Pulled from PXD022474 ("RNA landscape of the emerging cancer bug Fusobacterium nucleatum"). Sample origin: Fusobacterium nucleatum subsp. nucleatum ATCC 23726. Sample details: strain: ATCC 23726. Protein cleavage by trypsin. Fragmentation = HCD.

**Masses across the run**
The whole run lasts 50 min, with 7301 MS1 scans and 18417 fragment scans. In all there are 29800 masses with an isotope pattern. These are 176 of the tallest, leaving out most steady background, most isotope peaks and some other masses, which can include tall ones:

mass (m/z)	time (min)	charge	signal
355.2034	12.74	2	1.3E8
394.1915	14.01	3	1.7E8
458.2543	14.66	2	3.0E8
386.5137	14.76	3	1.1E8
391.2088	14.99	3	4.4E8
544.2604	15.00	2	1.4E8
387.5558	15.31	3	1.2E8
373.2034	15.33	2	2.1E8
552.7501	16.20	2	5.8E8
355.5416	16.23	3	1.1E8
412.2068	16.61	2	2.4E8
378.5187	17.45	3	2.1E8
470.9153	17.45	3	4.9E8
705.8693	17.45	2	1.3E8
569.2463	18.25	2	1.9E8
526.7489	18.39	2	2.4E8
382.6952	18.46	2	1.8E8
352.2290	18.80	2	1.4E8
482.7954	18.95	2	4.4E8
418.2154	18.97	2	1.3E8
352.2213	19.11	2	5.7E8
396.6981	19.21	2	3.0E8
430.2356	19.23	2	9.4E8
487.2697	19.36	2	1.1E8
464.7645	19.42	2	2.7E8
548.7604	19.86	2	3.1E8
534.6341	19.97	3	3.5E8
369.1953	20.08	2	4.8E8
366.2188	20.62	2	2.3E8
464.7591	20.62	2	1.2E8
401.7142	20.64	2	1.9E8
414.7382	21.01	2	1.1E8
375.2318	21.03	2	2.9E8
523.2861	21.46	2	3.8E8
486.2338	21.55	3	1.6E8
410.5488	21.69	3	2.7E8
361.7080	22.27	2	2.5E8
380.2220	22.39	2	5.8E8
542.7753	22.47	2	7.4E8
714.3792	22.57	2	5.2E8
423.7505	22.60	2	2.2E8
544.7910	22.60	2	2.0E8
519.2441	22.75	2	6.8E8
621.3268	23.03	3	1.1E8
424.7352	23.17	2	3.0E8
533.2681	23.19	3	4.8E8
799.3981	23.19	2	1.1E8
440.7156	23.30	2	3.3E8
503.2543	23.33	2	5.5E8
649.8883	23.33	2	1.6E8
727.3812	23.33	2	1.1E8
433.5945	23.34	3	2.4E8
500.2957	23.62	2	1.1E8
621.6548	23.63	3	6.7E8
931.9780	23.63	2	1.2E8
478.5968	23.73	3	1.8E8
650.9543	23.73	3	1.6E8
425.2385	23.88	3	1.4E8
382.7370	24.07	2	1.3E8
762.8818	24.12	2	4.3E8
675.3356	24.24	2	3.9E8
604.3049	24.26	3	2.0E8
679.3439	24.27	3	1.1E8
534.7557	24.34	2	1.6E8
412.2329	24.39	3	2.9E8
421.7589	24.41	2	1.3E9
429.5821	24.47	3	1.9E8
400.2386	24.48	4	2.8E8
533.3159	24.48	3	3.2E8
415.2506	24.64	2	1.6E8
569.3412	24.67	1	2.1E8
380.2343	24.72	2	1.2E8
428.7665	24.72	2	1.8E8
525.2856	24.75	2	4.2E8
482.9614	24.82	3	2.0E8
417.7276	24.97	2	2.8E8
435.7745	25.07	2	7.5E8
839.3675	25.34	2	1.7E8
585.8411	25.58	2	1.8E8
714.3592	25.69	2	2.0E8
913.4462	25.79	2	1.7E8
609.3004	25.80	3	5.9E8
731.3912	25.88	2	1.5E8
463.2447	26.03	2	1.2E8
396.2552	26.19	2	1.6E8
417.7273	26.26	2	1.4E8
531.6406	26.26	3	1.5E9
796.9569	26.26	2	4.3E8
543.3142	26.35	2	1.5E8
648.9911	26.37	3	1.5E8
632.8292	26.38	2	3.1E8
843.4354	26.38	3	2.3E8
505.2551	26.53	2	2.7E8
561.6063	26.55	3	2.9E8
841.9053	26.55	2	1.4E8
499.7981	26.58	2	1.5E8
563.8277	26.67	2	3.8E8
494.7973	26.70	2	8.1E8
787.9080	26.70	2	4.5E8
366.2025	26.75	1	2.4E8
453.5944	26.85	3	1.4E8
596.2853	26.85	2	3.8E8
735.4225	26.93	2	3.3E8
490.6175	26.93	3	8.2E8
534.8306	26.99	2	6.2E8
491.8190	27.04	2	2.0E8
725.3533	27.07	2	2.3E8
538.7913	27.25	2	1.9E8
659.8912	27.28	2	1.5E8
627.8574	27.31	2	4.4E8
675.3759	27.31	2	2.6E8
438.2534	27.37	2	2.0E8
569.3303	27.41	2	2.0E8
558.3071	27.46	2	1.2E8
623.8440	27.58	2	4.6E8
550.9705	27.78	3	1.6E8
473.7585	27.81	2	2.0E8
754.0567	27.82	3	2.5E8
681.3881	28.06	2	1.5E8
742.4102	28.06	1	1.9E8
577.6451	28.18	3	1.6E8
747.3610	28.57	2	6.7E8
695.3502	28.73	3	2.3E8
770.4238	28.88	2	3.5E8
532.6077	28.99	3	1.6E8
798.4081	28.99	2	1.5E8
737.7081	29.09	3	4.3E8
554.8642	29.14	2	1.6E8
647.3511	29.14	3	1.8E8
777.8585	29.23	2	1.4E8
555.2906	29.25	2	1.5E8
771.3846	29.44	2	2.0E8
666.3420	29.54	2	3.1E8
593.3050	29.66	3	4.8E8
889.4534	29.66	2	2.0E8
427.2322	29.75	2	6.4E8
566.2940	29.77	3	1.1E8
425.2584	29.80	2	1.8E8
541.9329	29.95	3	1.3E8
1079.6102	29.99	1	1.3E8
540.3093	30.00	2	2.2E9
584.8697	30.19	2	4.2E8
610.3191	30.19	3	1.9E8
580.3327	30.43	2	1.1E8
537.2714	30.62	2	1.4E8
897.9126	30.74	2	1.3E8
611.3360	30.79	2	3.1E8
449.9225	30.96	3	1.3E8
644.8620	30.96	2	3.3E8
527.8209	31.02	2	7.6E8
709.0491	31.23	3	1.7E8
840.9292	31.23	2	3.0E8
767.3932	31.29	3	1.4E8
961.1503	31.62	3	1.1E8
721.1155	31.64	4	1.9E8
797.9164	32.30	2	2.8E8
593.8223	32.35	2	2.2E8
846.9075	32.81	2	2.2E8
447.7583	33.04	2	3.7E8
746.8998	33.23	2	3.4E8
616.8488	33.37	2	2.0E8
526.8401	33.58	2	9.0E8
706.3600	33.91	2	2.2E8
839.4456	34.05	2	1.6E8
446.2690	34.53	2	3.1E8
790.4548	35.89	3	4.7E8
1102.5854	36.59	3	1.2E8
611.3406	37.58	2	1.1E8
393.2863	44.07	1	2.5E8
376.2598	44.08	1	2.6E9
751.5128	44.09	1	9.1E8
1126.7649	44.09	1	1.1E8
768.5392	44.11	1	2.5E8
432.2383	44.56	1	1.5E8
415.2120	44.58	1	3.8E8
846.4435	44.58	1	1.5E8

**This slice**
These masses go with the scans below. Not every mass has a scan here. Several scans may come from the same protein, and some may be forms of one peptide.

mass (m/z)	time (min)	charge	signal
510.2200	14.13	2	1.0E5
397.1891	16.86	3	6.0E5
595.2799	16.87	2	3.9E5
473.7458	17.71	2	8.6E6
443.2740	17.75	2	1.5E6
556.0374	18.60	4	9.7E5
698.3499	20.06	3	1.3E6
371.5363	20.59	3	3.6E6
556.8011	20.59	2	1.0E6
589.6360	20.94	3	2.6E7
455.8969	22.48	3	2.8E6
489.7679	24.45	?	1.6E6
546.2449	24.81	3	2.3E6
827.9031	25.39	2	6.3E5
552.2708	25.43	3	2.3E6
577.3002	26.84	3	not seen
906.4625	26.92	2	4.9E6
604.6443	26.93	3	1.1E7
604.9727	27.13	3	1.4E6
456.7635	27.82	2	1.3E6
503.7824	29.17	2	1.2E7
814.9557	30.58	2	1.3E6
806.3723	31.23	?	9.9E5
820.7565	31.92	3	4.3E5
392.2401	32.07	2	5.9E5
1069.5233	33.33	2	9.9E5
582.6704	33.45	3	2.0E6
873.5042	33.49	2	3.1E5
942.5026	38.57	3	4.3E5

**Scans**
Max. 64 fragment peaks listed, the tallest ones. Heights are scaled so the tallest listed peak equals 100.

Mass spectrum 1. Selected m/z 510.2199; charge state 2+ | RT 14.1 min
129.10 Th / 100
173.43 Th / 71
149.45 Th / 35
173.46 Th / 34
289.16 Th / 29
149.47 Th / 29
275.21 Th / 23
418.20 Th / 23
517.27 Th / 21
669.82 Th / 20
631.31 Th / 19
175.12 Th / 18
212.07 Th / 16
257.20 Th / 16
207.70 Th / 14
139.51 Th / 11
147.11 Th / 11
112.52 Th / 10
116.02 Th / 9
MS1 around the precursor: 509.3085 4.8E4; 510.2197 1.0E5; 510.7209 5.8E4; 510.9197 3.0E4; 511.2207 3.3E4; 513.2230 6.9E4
Match: NNC(cam)NVENR 99%
From: Hydrolase, alpha/beta domain protein (HMPREF0397_0973, D5RCN8)
Marked peaks:
175.12 → y(1)+
212.07 → b(2)-NH3+
289.16 → y(2)+
418.20 → y(3)+
517.27 → y(4)+
631.31 → y(5)+

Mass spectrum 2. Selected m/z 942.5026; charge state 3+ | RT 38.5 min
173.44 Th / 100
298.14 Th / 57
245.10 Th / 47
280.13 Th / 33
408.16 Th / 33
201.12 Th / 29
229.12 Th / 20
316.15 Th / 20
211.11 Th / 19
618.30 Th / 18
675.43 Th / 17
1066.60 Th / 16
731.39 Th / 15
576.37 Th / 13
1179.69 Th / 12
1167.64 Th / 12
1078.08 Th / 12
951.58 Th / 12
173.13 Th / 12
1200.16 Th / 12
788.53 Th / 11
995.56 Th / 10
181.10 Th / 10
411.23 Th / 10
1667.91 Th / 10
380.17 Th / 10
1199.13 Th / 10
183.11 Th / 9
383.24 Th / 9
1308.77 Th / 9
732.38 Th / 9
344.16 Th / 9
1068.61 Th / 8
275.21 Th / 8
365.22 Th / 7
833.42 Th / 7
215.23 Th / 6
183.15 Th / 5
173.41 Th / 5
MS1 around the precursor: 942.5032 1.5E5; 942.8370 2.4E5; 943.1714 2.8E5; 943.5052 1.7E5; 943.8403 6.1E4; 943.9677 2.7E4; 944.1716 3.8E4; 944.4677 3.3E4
Match: EVSIPM(ox)YPILTQEELDYIVSTIKK 99%
From: UDP-4-keto-6-deoxy-N-acetylglucosamine 4-aminotransferase (pseC, D5RFF7)
Marked peaks:
201.12 → a(2)+
211.11 → b(2)-H2O+
229.12 → b(2)+
245.10 → int(PM(ox))
275.21 → y(2)+
298.14 → b(3)-H2O+
316.15 → b(3)+
408.16 → int(PM(ox)Y)
411.23 → b(4)-H2O+
576.37 → y(5)+
618.30 → int(PM(ox)YPI)
675.43 → y(6)+
788.53 → y(7)+
951.58 → y(8)+
995.56 → y(17)++
1066.60 → y(9)+
1179.69 → y(10)+
1199.13 → y(20)++
1308.77 → y(11)+

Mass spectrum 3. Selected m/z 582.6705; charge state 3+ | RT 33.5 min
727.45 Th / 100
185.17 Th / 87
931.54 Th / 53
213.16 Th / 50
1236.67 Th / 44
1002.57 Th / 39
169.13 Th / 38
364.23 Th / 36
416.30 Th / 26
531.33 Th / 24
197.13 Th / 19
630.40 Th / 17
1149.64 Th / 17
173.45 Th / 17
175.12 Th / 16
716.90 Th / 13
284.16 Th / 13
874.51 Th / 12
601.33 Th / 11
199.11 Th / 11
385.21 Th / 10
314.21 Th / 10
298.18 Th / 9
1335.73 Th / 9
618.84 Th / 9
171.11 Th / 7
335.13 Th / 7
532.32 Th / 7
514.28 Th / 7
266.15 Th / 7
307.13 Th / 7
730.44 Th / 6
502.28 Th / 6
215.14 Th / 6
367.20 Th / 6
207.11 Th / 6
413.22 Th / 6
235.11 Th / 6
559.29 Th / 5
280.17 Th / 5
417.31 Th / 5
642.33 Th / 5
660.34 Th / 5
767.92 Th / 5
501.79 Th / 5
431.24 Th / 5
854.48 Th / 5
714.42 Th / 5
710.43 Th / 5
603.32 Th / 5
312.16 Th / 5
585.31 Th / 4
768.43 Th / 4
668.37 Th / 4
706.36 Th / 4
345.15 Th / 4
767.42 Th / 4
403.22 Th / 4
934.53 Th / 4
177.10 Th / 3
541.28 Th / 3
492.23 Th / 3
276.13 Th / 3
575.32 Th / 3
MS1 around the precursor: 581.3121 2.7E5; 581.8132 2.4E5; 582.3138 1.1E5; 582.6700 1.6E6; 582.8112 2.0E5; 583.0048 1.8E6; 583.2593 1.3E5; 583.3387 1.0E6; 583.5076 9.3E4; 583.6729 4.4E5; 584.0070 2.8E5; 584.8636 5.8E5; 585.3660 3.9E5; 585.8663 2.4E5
Match: VITPVSFAGFPVDLKR 99%
From: UDP-4-keto-6-deoxy-N-acetylglucosamine 4-aminotransferase (pseC, D5RFF7)
Marked peaks:
169.13 → int(PV-CO)
171.11 → int(TP-CO)
175.12 → y(1)+
185.17 → a(2)+
197.13 → int(PV)
199.11 → int(TP)
207.11 → int(SF-CO)
213.16 → b(2)+
215.14 → int(IT)
235.11 → int(SF)
276.13 → int(FAG)
280.17 → int(TPV-H2O)
284.16 → int(PVS)
298.18 → int(TPV)
312.16 → int(PVD)
314.21 → b(3)+
364.23 → y(6)++
416.30 → y(3)+
501.79 → y(9)++
531.33 → y(4)+
559.29 → int(PVSFAG)
575.32 → y(10)++
618.84 → y(11)++
630.40 → y(5)+
668.37 → y(12)++
710.43 → y(6)-NH3+
716.90 → y(13)++
727.45 → y(6)+
767.42 → y(14)++
854.48 → b(9)-H2O+
874.51 → y(7)+
931.54 → y(8)+
1002.57 → y(9)+
1149.64 → y(10)+
1236.67 → y(11)+
1335.73 → y(12)+

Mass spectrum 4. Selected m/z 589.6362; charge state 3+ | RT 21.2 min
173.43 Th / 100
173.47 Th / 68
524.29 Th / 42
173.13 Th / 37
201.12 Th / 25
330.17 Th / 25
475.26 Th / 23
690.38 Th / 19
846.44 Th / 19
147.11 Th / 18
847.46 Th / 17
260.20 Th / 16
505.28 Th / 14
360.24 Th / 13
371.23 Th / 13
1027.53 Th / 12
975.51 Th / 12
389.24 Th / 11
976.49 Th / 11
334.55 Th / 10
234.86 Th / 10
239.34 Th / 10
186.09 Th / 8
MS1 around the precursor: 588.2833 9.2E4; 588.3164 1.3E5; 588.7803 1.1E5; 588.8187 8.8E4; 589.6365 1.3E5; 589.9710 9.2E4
Match: no confident match

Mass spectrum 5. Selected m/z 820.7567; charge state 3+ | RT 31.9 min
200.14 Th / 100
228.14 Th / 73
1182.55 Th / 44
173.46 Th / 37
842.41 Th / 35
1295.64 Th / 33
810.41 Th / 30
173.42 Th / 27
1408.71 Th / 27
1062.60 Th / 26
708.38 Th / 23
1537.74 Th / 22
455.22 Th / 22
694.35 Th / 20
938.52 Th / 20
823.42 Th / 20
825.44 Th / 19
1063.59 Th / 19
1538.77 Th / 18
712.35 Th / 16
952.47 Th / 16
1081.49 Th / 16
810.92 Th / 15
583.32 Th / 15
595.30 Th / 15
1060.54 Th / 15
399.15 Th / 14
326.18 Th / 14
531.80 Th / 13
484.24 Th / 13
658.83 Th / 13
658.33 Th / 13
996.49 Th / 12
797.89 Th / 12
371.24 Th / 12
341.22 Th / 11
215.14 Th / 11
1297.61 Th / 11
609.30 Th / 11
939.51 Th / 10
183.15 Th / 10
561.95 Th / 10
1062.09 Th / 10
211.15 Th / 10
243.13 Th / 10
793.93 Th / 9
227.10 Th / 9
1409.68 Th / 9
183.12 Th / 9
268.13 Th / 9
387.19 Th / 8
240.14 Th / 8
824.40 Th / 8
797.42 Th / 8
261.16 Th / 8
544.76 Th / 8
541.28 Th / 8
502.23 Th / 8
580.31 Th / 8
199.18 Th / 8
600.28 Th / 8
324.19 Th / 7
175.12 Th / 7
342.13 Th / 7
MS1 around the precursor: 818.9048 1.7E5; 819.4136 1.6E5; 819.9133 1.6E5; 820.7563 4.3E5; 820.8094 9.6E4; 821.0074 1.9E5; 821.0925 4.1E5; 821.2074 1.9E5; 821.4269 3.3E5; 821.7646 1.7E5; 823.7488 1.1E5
Match: NILPIDEKEILTEEDIEQYR 90%
From: Heme chaperone HemW (HMPREF0397_0205, D5RAH0)
Marked peaks:
175.12 → y(1)+
200.14 → a(2)+
228.14 → b(2)+
324.19 → b(3)-NH3+
341.22 → b(3)+
387.19 → int(EKE)
455.22 → int(PIDE)
583.32 → b(10)++
595.30 → y(4)+
708.38 → y(5)+
810.92 → b(14)-NH3++
823.42 → y(6)+
1060.54 → y(17)++
1081.49 → y(8)+
1182.55 → y(9)+
1295.64 → y(10)+
1408.71 → y(11)+
1537.74 → y(12)+

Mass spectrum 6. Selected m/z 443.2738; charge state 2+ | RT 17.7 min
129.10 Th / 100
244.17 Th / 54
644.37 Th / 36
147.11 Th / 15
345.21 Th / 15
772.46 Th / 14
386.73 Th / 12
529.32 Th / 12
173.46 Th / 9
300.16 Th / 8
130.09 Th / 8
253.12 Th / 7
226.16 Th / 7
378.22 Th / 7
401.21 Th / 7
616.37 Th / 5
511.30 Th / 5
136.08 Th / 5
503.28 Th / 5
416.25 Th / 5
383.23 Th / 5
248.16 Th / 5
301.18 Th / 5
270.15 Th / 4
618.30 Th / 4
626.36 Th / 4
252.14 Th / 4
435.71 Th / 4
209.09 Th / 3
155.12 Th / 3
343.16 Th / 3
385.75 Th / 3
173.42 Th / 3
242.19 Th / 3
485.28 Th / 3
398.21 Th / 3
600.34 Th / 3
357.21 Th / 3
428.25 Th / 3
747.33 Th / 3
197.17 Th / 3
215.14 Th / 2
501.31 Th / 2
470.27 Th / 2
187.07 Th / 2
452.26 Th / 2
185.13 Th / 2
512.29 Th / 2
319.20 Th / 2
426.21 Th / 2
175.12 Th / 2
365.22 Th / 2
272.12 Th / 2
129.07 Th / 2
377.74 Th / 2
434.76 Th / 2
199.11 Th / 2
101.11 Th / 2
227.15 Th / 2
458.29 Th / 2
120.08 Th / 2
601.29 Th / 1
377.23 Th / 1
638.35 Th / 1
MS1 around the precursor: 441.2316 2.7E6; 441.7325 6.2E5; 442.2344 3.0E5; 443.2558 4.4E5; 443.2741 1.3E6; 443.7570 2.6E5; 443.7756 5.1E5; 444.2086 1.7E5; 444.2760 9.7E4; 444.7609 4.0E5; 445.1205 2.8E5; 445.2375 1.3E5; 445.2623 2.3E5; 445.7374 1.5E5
Match: IKDAITPK 99%
From: UDP-4-keto-6-deoxy-N-acetylglucosamine 4-aminotransferase (pseC, D5RFF7)
Marked peaks:
101.11 → imm(K)
129.10 → y(1)-H2O+
130.09 → y(1)-NH3+
147.11 → y(1)+
226.16 → y(2)-H2O+
242.19 → b(2)+
244.17 → y(2)+
300.16 → int(DAI)
345.21 → y(3)+
378.22 → y(7)-NH3++
386.73 → y(7)++
401.21 → int(DAIT)
428.25 → b(4)+
434.76 → precursor-NH3++
626.36 → y(6)-H2O+
644.37 → y(6)+
772.46 → y(7)+

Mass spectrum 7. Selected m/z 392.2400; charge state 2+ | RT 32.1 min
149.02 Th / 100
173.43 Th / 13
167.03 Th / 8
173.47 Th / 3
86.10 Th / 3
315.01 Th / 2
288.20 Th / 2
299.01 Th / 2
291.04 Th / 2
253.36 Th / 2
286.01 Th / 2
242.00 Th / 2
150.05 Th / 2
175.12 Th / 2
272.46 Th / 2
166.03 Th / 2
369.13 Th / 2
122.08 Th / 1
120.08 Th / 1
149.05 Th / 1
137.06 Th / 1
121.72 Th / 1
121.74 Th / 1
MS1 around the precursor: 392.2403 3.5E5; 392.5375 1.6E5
Match: no peptide assigned

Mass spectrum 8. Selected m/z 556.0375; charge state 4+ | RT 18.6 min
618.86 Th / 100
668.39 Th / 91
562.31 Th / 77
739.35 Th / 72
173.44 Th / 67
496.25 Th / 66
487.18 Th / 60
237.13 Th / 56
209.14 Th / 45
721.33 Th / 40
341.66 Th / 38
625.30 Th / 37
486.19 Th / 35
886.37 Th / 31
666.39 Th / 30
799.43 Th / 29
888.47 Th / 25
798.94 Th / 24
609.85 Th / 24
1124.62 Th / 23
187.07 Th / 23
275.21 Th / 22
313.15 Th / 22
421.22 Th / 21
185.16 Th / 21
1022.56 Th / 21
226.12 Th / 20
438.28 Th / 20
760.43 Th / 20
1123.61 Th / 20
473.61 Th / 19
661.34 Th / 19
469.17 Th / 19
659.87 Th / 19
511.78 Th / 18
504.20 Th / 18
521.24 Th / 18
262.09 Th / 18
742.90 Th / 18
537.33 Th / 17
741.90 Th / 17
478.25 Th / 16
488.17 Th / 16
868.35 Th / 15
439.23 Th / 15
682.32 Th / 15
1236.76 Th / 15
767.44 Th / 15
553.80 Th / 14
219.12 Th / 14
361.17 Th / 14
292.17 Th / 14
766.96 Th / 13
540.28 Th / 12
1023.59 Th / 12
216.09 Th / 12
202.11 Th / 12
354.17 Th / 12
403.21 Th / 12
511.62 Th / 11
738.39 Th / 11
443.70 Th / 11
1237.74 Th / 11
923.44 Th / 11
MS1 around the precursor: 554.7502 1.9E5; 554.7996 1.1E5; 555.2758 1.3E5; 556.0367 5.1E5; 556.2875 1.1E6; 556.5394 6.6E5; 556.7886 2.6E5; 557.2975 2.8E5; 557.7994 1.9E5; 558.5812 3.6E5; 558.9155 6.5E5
Match: HVTTGEGGM(ox)VLTNNKEVYKK 99%
From: UDP-4-keto-6-deoxy-N-acetylglucosamine 4-aminotransferase (pseC, D5RFF7)
Marked peaks:
187.07 → int(GE)
209.14 → a(2)+
237.13 → b(2)+
262.09 → int(GGM(ox))
275.21 → y(2)+
292.17 → int(YK)
313.15 → b(6)++
341.66 → b(7)++
361.17 → b(8)-H2O++
421.22 → b(4)-H2O+
438.28 → y(3)+
439.23 → b(4)+
443.70 → b(9)++
478.25 → b(5)-H2O+
496.25 → b(5)+
511.78 → y(8)++
537.33 → y(4)+
553.80 → y(9)-NH3++
562.31 → y(9)++
609.85 → y(10)-H2O++
618.86 → y(10)++
625.30 → b(6)+
659.87 → y(11)-NH3++
666.39 → y(5)+
668.39 → y(11)++
682.32 → b(7)+
721.33 → b(8)-H2O+
739.35 → b(8)+
741.90 → y(12)++
798.94 → y(14)++
868.35 → b(9)-H2O+
886.37 → b(9)+
1022.56 → y(8)+
1123.61 → y(9)+

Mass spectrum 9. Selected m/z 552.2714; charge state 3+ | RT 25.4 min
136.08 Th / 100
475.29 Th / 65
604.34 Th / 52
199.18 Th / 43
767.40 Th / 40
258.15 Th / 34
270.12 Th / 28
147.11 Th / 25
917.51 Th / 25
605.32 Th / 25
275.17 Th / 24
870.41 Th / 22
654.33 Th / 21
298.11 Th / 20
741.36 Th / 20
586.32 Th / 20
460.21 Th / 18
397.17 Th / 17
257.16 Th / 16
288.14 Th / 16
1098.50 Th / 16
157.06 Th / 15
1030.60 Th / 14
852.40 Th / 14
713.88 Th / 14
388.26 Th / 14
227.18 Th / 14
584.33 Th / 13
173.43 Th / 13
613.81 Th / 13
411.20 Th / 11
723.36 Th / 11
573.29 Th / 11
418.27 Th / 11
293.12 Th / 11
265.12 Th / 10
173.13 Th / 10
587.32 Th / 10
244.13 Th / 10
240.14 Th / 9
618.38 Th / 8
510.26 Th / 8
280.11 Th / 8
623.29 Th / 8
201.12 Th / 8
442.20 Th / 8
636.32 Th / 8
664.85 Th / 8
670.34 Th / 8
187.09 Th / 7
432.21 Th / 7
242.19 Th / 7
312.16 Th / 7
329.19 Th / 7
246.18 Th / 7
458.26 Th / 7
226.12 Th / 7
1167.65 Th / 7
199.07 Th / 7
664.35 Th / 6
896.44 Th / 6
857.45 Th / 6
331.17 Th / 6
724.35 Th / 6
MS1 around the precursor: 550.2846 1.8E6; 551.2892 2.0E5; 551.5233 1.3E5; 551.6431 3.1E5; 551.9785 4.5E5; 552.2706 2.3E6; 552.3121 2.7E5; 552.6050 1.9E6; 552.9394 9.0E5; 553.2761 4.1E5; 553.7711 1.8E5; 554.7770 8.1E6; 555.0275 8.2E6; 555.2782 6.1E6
Match: EWLKDSEYESLQK 99%
From: UDP-4-keto-6-deoxy-N-acetylglucosamine 4-aminotransferase (pseC, D5RFF7)
Marked peaks:
136.08 → imm(Y)
147.11 → y(1)+
173.13 → int(SL-CO)
201.12 → int(SL)
242.19 → int(LK)
244.13 → int(KD)
257.16 → y(2)-H2O+
258.15 → y(2)-NH3+
265.12 → int(EY-CO)
275.17 → y(2)+
288.14 → a(2)+
293.12 → int(EY)
329.19 → int(SLQ)
331.17 → int(KDS)
388.26 → y(3)+
411.20 → b(3)-H2O+
458.26 → y(4)-NH3+
475.29 → y(4)+
586.32 → y(5)-H2O+
587.32 → y(5)-NH3+
604.34 → y(5)+
613.81 → y(10)++
654.33 → b(5)-H2O+
670.34 → y(11)++
741.36 → b(6)-H2O+
767.40 → y(6)+
870.41 → b(7)-H2O+
896.44 → y(7)+
1098.50 → y(9)+

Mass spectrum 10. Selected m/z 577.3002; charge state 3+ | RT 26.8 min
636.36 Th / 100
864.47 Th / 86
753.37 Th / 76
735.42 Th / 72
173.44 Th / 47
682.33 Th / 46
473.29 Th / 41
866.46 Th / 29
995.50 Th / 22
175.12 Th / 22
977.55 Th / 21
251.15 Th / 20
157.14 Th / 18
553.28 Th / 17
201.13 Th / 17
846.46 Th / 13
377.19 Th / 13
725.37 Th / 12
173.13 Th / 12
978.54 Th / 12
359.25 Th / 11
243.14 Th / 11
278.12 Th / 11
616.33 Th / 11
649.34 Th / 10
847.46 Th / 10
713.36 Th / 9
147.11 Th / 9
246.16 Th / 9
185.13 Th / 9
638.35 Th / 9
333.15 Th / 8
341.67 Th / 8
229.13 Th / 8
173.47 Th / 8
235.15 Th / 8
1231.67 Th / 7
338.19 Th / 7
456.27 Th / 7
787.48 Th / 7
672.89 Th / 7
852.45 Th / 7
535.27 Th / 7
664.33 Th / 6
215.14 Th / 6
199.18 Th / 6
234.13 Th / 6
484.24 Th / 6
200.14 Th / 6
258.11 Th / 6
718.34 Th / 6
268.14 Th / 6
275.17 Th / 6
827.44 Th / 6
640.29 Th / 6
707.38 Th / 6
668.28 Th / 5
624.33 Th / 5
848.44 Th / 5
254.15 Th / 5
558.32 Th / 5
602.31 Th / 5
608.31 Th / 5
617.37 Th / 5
Match: IHSSQEAIEVYNLAR 99%
From: Heme chaperone HemW (HMPREF0397_0205, D5RAH0)
Marked peaks:
157.14 → int(AI-CO)
175.12 → y(1)+
185.13 → int(AI)
215.14 → int(IE-CO)
229.13 → y(2)-NH3+
243.14 → int(IE)
246.16 → y(2)+
251.15 → b(2)+
258.11 → int(QE)
268.14 → b(5)-H2O++
278.12 → int(YN)
333.15 → b(6)-NH3++
338.19 → b(3)+
341.67 → b(6)++
359.25 → y(3)+
377.19 → b(7)++
473.29 → y(4)+
535.27 → b(5)-H2O+
553.28 → b(5)+
636.36 → y(5)+
682.33 → b(6)+
725.37 → a(7)+
735.42 → y(6)+
753.37 → b(7)+
846.46 → y(7)-H2O+
847.46 → y(7)-NH3+
848.44 → b(8)-H2O+
864.47 → y(7)+
977.55 → y(8)+
995.50 → b(9)+

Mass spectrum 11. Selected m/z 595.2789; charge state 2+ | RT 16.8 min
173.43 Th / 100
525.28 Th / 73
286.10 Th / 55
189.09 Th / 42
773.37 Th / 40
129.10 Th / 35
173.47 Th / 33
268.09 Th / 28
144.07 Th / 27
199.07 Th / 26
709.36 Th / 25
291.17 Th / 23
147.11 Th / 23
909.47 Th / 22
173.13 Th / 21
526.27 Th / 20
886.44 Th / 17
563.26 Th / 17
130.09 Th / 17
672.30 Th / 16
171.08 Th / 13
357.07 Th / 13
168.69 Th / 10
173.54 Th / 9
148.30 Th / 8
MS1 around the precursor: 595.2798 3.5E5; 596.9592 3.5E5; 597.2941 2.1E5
Match: DTSLTM(ox)PHGSK 99%
From: DNA-directed RNA polymerase subunit beta (rpoB, Q8RHI6)
Marked peaks:
129.10 → y(1)-H2O+
130.09 → y(1)-NH3+
147.11 → y(1)+
189.09 → a(2)+
199.07 → b(2)-H2O+
286.10 → b(3)-H2O+
291.17 → y(3)+
525.28 → y(5)+
672.30 → y(6)+
709.36 → y(7)-CH4SO+
773.37 → y(7)+
886.44 → y(8)+
909.47 → y(9)-CH4SO+

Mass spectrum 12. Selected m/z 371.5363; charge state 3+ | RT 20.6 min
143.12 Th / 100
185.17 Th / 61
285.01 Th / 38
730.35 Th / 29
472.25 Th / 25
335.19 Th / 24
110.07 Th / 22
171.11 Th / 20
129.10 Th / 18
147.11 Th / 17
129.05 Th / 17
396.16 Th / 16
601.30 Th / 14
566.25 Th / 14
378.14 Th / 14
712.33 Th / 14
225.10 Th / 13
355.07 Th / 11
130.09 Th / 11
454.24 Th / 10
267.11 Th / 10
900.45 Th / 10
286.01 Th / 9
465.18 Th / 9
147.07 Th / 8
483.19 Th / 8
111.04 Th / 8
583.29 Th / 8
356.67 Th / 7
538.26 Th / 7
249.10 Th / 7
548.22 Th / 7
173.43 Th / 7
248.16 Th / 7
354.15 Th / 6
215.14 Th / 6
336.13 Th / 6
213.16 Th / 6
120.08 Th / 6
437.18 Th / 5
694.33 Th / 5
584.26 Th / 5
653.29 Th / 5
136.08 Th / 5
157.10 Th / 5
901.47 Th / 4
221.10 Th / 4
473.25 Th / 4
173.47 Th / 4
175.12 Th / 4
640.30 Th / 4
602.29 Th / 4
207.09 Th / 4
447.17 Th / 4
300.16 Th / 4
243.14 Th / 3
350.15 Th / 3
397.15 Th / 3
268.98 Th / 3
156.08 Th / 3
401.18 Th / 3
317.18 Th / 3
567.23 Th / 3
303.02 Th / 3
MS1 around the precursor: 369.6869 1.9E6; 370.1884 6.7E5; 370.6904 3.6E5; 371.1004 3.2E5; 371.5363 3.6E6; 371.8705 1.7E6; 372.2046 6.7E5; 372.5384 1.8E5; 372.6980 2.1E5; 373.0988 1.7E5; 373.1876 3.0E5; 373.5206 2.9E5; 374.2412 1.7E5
Match: LVGLEEHSTK 99%
From: Spermidine/putrescine import ATP-binding protein PotA (potA, Q8RI39)
Marked peaks:
110.07 → imm(H)
129.10 → y(1)-H2O+
130.09 → y(1)-NH3+
147.11 → y(1)+
185.17 → a(2)+
213.16 → b(2)+
248.16 → y(2)+
300.16 → int(GLE)
317.18 → y(3)-H2O+
335.19 → y(3)+
356.67 → y(6)-H2O++
378.14 → int(EEH-H2O)
396.16 → int(EEH)
454.24 → y(4)-H2O+
472.25 → y(4)+
483.19 → int(EEHS)
583.29 → y(5)-H2O+
584.26 → y(5)-NH3+
601.30 → y(5)+
712.33 → y(6)-H2O+
730.35 → y(6)+
900.45 → y(8)+

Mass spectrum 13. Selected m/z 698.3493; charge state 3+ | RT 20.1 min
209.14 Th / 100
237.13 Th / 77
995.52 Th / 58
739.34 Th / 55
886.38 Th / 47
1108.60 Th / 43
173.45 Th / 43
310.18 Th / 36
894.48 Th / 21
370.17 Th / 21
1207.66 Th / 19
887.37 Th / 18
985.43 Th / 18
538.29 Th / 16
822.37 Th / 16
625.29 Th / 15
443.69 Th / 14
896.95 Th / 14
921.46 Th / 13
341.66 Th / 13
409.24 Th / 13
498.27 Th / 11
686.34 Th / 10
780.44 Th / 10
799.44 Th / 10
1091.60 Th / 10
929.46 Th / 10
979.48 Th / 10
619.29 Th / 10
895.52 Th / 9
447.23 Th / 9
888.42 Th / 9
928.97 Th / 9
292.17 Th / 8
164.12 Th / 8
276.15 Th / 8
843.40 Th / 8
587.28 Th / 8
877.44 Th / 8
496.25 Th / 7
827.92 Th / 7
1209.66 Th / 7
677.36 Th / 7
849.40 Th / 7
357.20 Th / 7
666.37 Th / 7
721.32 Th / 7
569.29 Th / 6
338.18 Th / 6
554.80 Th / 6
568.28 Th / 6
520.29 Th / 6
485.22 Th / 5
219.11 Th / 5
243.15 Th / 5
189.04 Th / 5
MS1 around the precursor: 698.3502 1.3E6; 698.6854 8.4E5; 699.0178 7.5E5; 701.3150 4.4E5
Relative to scan 8, this peptide measures about 128.09 Da lighter. The peaks in common include that scan's b(2)+, b(5)+, b(6)+, b(7)++, b(8)+, b(9)+ and b(9)++. Moved by the same mass: that scan's y(3)+ to 310.18 (y(2)+ here), y(4)+ to 409.24 (y(3)+ here), y(5)+ to 538.29 (y(4)+ here), y(8)+ to 894.48 (y(7)+ here), y(9)+ to 995.52 (y(8)+ here).
Match: HVTTGEGGM(ox)VLTNNKEVYK 99%
From: UDP-4-keto-6-deoxy-N-acetylglucosamine 4-aminotransferase (pseC, D5RFF7)
Marked peaks:
209.14 → a(2)+
237.13 → b(2)+
243.15 → int(NK)
292.17 → y(2)-H2O+
310.18 → y(2)+
338.18 → b(3)+
341.66 → b(7)++
370.17 → b(8)++
409.24 → y(3)+
443.69 → b(9)++
496.25 → b(5)+
498.27 → y(8)++
520.29 → y(4)-H2O+
538.29 → y(4)+
554.80 → y(9)++
625.29 → b(6)+
666.37 → y(5)+
721.32 → b(8)-H2O+
739.34 → b(8)+
780.44 → y(6)+
822.37 → b(9)-CH4SO+
827.92 → y(15)++
877.44 → y(7)-NH3+
886.38 → b(9)+
894.48 → y(7)+
928.97 → y(17)++
985.43 → b(10)+
995.52 → y(8)+
1108.60 → y(9)+
1207.66 → y(10)+

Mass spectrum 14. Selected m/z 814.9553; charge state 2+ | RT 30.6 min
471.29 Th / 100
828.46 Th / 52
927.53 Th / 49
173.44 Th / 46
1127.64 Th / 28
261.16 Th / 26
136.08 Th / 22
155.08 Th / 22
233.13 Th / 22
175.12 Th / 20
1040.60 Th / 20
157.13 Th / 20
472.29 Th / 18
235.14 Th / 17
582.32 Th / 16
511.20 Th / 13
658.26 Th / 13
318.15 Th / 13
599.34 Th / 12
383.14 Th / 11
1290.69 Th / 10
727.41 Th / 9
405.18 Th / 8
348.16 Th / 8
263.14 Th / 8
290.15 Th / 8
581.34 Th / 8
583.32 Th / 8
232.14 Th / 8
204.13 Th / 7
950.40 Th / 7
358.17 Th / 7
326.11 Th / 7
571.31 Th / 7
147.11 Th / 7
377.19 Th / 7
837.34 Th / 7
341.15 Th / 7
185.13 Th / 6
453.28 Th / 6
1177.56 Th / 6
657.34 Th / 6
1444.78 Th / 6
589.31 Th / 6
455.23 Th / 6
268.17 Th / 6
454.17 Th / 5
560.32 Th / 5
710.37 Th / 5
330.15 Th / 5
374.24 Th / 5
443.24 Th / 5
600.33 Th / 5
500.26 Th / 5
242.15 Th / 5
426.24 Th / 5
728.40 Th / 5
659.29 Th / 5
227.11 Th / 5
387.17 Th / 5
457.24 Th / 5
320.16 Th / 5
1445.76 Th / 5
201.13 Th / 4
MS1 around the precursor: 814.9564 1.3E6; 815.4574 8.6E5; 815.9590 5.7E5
Match: AIGPYSLVTQQPLGGK 99%
From: DNA-directed RNA polymerase subunit beta (rpoB, Q8RHI6)
Marked peaks:
136.08 → imm(Y)
147.11 → y(1)+
155.08 → int(GP)
157.13 → a(2)+
185.13 → b(2)+
204.13 → y(2)+
242.15 → b(3)+
261.16 → y(3)+
268.17 → int(IGP)
318.15 → int(GPY)
358.17 → int(TQQ)
374.24 → y(4)+
457.24 → int(VTQQ)
471.29 → y(5)+
582.32 → y(6)-NH3+
599.34 → y(6)+
710.37 → y(7)-NH3+
727.41 → y(7)+
828.46 → y(8)+
927.53 → y(9)+
1040.60 → y(10)+
1127.64 → y(11)+
1290.69 → y(12)+
1444.78 → y(14)+

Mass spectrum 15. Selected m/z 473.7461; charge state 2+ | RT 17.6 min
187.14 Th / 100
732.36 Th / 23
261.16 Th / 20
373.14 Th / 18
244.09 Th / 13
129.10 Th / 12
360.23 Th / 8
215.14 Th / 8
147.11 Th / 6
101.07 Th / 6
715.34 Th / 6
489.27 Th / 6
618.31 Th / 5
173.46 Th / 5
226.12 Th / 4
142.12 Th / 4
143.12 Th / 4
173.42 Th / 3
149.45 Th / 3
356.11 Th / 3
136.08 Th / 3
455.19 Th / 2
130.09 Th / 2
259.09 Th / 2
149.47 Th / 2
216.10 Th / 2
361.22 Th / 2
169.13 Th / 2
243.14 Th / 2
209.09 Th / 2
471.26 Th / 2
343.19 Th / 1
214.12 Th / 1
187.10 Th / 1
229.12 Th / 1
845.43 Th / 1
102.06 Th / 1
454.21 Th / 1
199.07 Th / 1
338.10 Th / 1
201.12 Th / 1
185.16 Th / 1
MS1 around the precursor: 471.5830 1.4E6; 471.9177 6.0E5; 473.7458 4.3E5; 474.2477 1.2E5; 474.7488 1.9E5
Match: TINEEVNK 99%
From: Spermidine/putrescine import ATP-binding protein PotA (potA, Q8RI39)
Marked peaks:
102.06 → imm(E)
129.10 → y(1)-H2O+
130.09 → y(1)-NH3+
147.11 → y(1)+
187.14 → a(2)+
201.12 → int(EV-CO)
214.12 → int(VN)
215.14 → b(2)+
216.10 → int(NE-CO)
229.12 → int(EV)
244.09 → int(NE)
259.09 → int(EE)
261.16 → y(2)+
360.23 → y(3)+
373.14 → int(NEE)
471.26 → y(4)-H2O+
489.27 → y(4)+
618.31 → y(5)+
715.34 → y(6)-NH3+
732.36 → y(6)+
845.43 → y(7)+

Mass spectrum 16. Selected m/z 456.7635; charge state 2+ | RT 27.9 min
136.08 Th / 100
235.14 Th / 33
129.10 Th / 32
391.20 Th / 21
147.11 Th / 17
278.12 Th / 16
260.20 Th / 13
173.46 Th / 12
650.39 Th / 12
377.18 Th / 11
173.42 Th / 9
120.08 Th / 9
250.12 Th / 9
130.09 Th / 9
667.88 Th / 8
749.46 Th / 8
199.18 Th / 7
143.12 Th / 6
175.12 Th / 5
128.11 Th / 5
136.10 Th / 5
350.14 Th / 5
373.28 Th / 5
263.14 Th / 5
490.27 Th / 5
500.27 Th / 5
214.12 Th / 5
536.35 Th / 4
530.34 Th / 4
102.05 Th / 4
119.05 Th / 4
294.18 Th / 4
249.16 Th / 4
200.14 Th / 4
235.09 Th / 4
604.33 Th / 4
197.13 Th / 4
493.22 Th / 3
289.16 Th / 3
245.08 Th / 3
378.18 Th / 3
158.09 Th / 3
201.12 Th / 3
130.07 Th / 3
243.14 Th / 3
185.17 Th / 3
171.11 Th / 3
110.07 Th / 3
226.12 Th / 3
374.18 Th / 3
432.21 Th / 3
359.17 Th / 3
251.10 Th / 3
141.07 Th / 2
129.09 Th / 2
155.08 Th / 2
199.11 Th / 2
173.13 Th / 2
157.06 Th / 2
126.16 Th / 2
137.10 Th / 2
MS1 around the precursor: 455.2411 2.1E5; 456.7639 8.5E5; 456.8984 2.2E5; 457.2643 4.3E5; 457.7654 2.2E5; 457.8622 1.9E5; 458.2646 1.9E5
Match: YVNYLLK 99%
From: Heme chaperone HemW (HMPREF0397_0205, D5RAH0)
Marked peaks:
129.10 → y(1)-H2O+
130.09 → y(1)-NH3+
136.08 → imm(Y)
147.11 → y(1)+
214.12 → int(VN)
235.14 → a(2)+
250.12 → int(NY-CO)
260.20 → y(2)+
263.14 → b(2)+
278.12 → int(NY)
359.17 → b(3)-H2O+
373.28 → y(3)+
377.18 → b(3)+
391.20 → int(NYL)
536.35 → y(4)+
650.39 → y(5)+
749.46 → y(6)+

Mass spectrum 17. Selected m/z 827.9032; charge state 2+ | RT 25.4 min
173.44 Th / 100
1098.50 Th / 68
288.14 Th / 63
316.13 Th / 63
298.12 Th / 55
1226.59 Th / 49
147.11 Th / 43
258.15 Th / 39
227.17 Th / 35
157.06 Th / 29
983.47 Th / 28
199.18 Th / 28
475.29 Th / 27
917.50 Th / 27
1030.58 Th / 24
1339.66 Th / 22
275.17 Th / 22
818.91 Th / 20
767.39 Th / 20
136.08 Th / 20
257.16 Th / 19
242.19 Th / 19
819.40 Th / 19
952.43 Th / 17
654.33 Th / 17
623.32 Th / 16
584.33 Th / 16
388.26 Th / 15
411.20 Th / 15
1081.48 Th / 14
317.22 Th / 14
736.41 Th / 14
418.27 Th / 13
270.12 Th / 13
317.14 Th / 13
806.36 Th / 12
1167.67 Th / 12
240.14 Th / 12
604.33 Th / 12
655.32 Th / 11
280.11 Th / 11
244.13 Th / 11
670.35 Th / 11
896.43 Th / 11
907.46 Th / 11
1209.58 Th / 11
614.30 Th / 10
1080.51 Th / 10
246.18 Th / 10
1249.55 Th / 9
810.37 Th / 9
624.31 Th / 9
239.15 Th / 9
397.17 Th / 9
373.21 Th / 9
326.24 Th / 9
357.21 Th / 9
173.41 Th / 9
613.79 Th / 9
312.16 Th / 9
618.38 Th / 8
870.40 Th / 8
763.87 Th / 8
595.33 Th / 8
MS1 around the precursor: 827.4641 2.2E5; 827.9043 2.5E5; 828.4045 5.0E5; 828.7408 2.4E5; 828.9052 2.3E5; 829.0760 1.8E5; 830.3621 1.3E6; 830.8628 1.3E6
The same neutral mass as scan 9, in a different charge state and at about the same time. Shared peaks include scan 9's y(3)+, y(4)+, y(5)+, y(6)+, y(7)+, y(9)+, y(10)++ and y(11)++.
Match: EWLKDSEYESLQK 99%
From: UDP-4-keto-6-deoxy-N-acetylglucosamine 4-aminotransferase (pseC, D5RFF7)
Marked peaks:
136.08 → imm(Y)
147.11 → y(1)+
242.19 → int(LK)
257.16 → y(2)-H2O+
258.15 → y(2)-NH3+
275.17 → y(2)+
288.14 → a(2)+
298.12 → b(2)-H2O+
316.13 → b(2)+
357.21 → int(LKD)
388.26 → y(3)+
411.20 → b(3)-H2O+
475.29 → y(4)+
604.33 → y(5)+
613.79 → y(10)++
614.30 → y(10)++ 13C
654.33 → b(5)-H2O+
670.35 → y(11)++
767.39 → y(6)+
818.91 → precursor-H2O++
819.40 → precursor-NH3++
870.40 → b(7)-H2O+
896.43 → y(7)+
983.47 → y(8)+
1081.48 → y(9)-NH3+
1098.50 → y(9)+
1209.58 → y(10)-NH3+
1226.59 → y(10)+
1249.55 → b(10)-H2O+
1339.66 → y(11)+

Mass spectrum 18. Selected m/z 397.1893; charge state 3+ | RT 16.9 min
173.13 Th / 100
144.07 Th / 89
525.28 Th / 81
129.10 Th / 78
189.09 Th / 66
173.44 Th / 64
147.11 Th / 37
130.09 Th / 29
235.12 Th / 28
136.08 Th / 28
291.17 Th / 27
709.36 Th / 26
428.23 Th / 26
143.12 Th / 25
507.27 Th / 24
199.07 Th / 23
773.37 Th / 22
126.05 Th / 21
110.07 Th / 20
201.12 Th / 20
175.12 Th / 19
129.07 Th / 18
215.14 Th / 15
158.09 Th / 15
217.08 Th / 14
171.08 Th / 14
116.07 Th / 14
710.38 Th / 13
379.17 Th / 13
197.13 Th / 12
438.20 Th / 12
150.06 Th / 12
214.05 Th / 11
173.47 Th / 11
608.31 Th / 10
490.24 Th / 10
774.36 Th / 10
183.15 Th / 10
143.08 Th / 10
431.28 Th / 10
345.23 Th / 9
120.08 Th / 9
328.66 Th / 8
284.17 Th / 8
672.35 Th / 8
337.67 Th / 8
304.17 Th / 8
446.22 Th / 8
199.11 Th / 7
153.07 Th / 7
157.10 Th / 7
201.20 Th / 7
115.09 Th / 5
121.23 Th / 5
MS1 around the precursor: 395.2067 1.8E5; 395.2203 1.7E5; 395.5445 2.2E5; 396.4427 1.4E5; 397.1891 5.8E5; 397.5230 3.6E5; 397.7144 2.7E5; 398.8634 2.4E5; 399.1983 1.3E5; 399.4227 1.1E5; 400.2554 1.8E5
Same neutral mass as scan 11, at another charge and at about the same time. Recurring here: scan 11's y(1)+, y(3)+, y(5)+ and y(7)+.
Match: DTSLTM(ox)PHGSK 99%
From: DNA-directed RNA polymerase subunit beta (rpoB, Q8RHI6)
Marked peaks:
110.07 → imm(H)
129.10 → y(1)-H2O+
130.09 → y(1)-NH3+
147.11 → y(1)+
189.09 → a(2)+
199.07 → b(2)-H2O+
217.08 → b(2)+
291.17 → y(3)+
379.17 → int(PHGS)
428.23 → y(4)+
507.27 → y(5)-H2O+
525.28 → y(5)+
709.36 → y(7)-CH4SO+
773.37 → y(7)+

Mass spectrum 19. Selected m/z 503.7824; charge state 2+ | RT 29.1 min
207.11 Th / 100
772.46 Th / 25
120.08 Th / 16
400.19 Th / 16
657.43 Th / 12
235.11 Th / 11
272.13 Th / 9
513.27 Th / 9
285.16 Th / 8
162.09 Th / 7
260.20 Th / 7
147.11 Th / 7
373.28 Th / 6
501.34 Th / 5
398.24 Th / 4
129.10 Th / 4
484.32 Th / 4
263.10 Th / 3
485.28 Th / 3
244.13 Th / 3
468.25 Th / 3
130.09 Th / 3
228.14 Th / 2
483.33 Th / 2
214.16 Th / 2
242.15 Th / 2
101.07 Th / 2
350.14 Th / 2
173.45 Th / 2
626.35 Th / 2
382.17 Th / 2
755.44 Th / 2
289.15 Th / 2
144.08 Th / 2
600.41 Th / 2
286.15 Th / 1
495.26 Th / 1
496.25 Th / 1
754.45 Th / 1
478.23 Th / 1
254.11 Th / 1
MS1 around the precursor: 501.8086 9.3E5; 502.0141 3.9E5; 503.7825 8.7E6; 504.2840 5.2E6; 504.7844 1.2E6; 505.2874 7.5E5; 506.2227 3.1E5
Match: SFDGVQILK 99%
From: Spermidine/putrescine import ATP-binding protein PotA (potA, Q8RI39)
Marked peaks:
101.07 → imm(Q)
120.08 → imm(F)
129.10 → y(1)-H2O+
130.09 → y(1)-NH3+
147.11 → y(1)+
207.11 → a(2)+
214.16 → int(QI-CO)
228.14 → int(VQ)
235.11 → b(2)+
242.15 → int(QI)
260.20 → y(2)+
263.10 → int(FD)
272.13 → int(DGV)
285.16 → int(GVQ)
350.14 → b(3)+
373.28 → y(3)+
398.24 → int(GVQI)
400.19 → int(DGVQ)
483.33 → y(4)-H2O+
484.32 → y(4)-NH3+
501.34 → y(4)+
600.41 → y(5)+
657.43 → y(6)+
754.45 → y(7)-H2O+
755.44 → y(7)-NH3+
772.46 → y(7)+

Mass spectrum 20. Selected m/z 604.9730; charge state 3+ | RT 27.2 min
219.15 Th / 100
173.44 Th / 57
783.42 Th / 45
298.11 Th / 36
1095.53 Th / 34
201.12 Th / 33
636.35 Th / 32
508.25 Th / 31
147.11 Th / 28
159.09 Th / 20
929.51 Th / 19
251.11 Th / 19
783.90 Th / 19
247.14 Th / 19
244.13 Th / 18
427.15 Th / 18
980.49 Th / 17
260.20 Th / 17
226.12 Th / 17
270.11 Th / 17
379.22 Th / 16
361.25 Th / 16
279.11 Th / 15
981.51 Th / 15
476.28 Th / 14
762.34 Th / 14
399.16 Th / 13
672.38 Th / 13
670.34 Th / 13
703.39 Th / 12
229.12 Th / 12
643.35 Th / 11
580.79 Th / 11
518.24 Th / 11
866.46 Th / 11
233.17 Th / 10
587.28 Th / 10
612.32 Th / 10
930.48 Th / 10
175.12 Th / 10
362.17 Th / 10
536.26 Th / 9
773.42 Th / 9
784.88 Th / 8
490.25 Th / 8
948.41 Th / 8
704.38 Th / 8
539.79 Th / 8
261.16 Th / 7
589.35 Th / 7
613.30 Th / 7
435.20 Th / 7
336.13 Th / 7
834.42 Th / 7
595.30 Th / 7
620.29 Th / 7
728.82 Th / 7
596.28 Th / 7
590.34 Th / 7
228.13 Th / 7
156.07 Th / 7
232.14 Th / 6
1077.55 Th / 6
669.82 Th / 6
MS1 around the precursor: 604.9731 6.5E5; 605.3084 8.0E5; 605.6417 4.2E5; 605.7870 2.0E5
Match: FVDIDKN(deam)NYNIDTIK 75%; or FVDIDKNN(deam)YNIDTIK 20%
The doubt is over which residue is modified.
From: UDP-4-keto-6-deoxy-N-acetylglucosamine 4-aminotransferase (pseC, D5RFF7)
Marked peaks (first sequence):
147.11 → y(1)+
219.15 → a(2)+
247.14 → b(2)+
260.20 → y(2)+
361.25 → y(3)+
362.17 → b(3)+
476.28 → y(4)+
589.35 → y(5)+
612.32 → y(10)++
703.39 → y(6)+
783.90 → y(13)++
866.46 → y(7)+
980.49 → y(8)+
1095.53 → y(9)+

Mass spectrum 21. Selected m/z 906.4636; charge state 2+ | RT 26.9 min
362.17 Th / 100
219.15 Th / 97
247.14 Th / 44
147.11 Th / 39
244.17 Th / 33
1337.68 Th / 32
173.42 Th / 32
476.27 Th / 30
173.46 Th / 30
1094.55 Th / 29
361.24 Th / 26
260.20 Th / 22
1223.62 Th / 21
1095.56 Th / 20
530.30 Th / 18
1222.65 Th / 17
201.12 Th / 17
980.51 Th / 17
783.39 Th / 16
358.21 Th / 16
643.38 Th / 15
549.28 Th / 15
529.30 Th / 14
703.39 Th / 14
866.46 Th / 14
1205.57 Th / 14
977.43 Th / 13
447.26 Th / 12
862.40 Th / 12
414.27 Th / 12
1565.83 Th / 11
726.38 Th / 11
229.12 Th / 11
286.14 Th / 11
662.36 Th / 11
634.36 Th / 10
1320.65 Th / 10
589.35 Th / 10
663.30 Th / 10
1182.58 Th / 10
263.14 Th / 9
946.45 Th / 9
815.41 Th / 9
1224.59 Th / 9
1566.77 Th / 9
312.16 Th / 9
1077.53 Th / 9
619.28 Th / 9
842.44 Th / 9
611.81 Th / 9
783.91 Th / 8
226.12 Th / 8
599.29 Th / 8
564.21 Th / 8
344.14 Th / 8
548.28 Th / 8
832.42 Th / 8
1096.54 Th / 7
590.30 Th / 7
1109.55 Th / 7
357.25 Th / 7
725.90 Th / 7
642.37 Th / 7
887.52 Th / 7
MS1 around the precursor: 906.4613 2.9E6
Match: FVDIDKNNYNIDTIK 99%
From: UDP-4-keto-6-deoxy-N-acetylglucosamine 4-aminotransferase (pseC, D5RFF7)
Marked peaks:
147.11 → y(1)+
201.12 → int(DI-CO)
219.15 → a(2)+
229.12 → int(DI)
247.14 → b(2)+
260.20 → y(2)+
344.14 → int(DID)
361.24 → y(3)+
362.17 → b(3)+
476.27 → y(4)+
589.35 → y(5)+
703.39 → y(6)+
783.39 → y(13)++
832.42 → b(7)+
866.46 → y(7)+
946.45 → b(8)+
980.51 → y(8)+
1077.53 → y(9)-NH3+
1094.55 → y(9)+
1205.57 → b(10)-H2O+
1222.65 → y(10)+
1320.65 → y(11)-NH3+
1337.68 → y(11)+

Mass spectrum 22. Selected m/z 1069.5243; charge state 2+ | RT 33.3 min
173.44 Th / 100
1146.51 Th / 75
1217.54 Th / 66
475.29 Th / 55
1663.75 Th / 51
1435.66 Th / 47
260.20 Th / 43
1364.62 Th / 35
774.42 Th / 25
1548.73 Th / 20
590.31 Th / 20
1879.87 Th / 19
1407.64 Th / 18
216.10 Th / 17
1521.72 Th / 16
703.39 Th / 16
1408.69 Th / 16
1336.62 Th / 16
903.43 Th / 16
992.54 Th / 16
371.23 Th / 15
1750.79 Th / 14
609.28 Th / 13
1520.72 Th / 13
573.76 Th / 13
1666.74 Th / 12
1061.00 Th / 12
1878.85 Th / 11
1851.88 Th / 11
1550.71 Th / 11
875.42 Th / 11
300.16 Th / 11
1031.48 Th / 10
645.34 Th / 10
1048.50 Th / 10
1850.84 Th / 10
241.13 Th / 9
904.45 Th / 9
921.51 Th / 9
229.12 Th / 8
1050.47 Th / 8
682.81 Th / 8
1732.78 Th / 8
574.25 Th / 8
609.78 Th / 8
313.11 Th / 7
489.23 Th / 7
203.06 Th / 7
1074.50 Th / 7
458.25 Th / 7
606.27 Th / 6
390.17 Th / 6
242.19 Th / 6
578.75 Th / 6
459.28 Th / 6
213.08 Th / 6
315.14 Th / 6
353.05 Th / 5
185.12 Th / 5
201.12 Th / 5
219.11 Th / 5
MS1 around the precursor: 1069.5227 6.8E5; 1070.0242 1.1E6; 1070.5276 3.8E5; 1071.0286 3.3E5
Match: no peptide assigned

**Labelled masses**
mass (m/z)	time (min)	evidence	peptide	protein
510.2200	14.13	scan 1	NNC(cam)NVENR	Hydrolase, alpha/beta domain protein (D5RCN8)
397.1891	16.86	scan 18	DTSLTM(ox)PHGSK	rpoB
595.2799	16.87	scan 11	DTSLTM(ox)PHGSK	rpoB
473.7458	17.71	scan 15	TINEEVNK	potA
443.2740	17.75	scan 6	IKDAITPK	pseC
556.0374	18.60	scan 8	HVTTGEGGM(ox)VLTNNKEVYKK	pseC
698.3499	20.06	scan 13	HVTTGEGGM(ox)VLTNNKEVYK	pseC
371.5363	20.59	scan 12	LVGLEEHSTK	potA
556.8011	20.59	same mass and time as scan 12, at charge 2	LVGLEEHSTK	potA
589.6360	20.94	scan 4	unknown	-
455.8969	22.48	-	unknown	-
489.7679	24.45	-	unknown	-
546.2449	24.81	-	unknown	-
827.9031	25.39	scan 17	EWLKDSEYESLQK	pseC
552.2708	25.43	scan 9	EWLKDSEYESLQK	pseC
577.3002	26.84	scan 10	IHSSQEAIEVYNLAR	Heme chaperone HemW (D5RAH0)
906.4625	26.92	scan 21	FVDIDKNNYNIDTIK	pseC
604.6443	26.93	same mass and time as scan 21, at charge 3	FVDIDKNNYNIDTIK	pseC
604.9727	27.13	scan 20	FVDIDKN(deam)NYNIDTIK (site uncertain)	pseC
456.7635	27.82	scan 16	YVNYLLK	Heme chaperone HemW (D5RAH0)
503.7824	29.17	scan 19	SFDGVQILK	potA
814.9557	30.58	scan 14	AIGPYSLVTQQPLGGK	rpoB
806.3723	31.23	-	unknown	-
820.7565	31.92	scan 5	NILPIDEKEILTEEDIEQYR	Heme chaperone HemW (D5RAH0)
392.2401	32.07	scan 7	unknown	-
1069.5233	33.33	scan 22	unknown	-
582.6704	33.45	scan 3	VITPVSFAGFPVDLKR	pseC
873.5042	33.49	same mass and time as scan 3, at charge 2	VITPVSFAGFPVDLKR	pseC
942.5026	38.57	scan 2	EVSIPM(ox)YPILTQEELDYIVSTIKK	pseC

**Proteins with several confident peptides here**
- Scans 2, 3, 6, 8, 9, 13, 17, 20 and 21: 7 peptides of UDP-4-keto-6-deoxy-N-acetylglucosamine 4-aminotransferase (pseC, D5RFF7). These scans cover residues 98-120, 123-138, 185-204, 289-301 and 370-393 of its 400 residues.
- Scans 5, 10 and 16: 3 peptides of Heme chaperone HemW (HMPREF0397_0205, D5RAH0). These scans cover residues 36-42, 133-147 and 290-309 of its 367 residues.
- Scans 11, 14 and 18: 2 peptides of DNA-directed RNA polymerase subunit beta (rpoB, Q8RHI6). These scans cover residues 866-876 and 1046-1061 of its 1184 residues.
- Scans 12, 15 and 19: 3 peptides of Spermidine/putrescine import ATP-binding protein PotA (potA, Q8RI39). These scans cover residues 14-22, 111-118 and 122-131 of its 376 residues.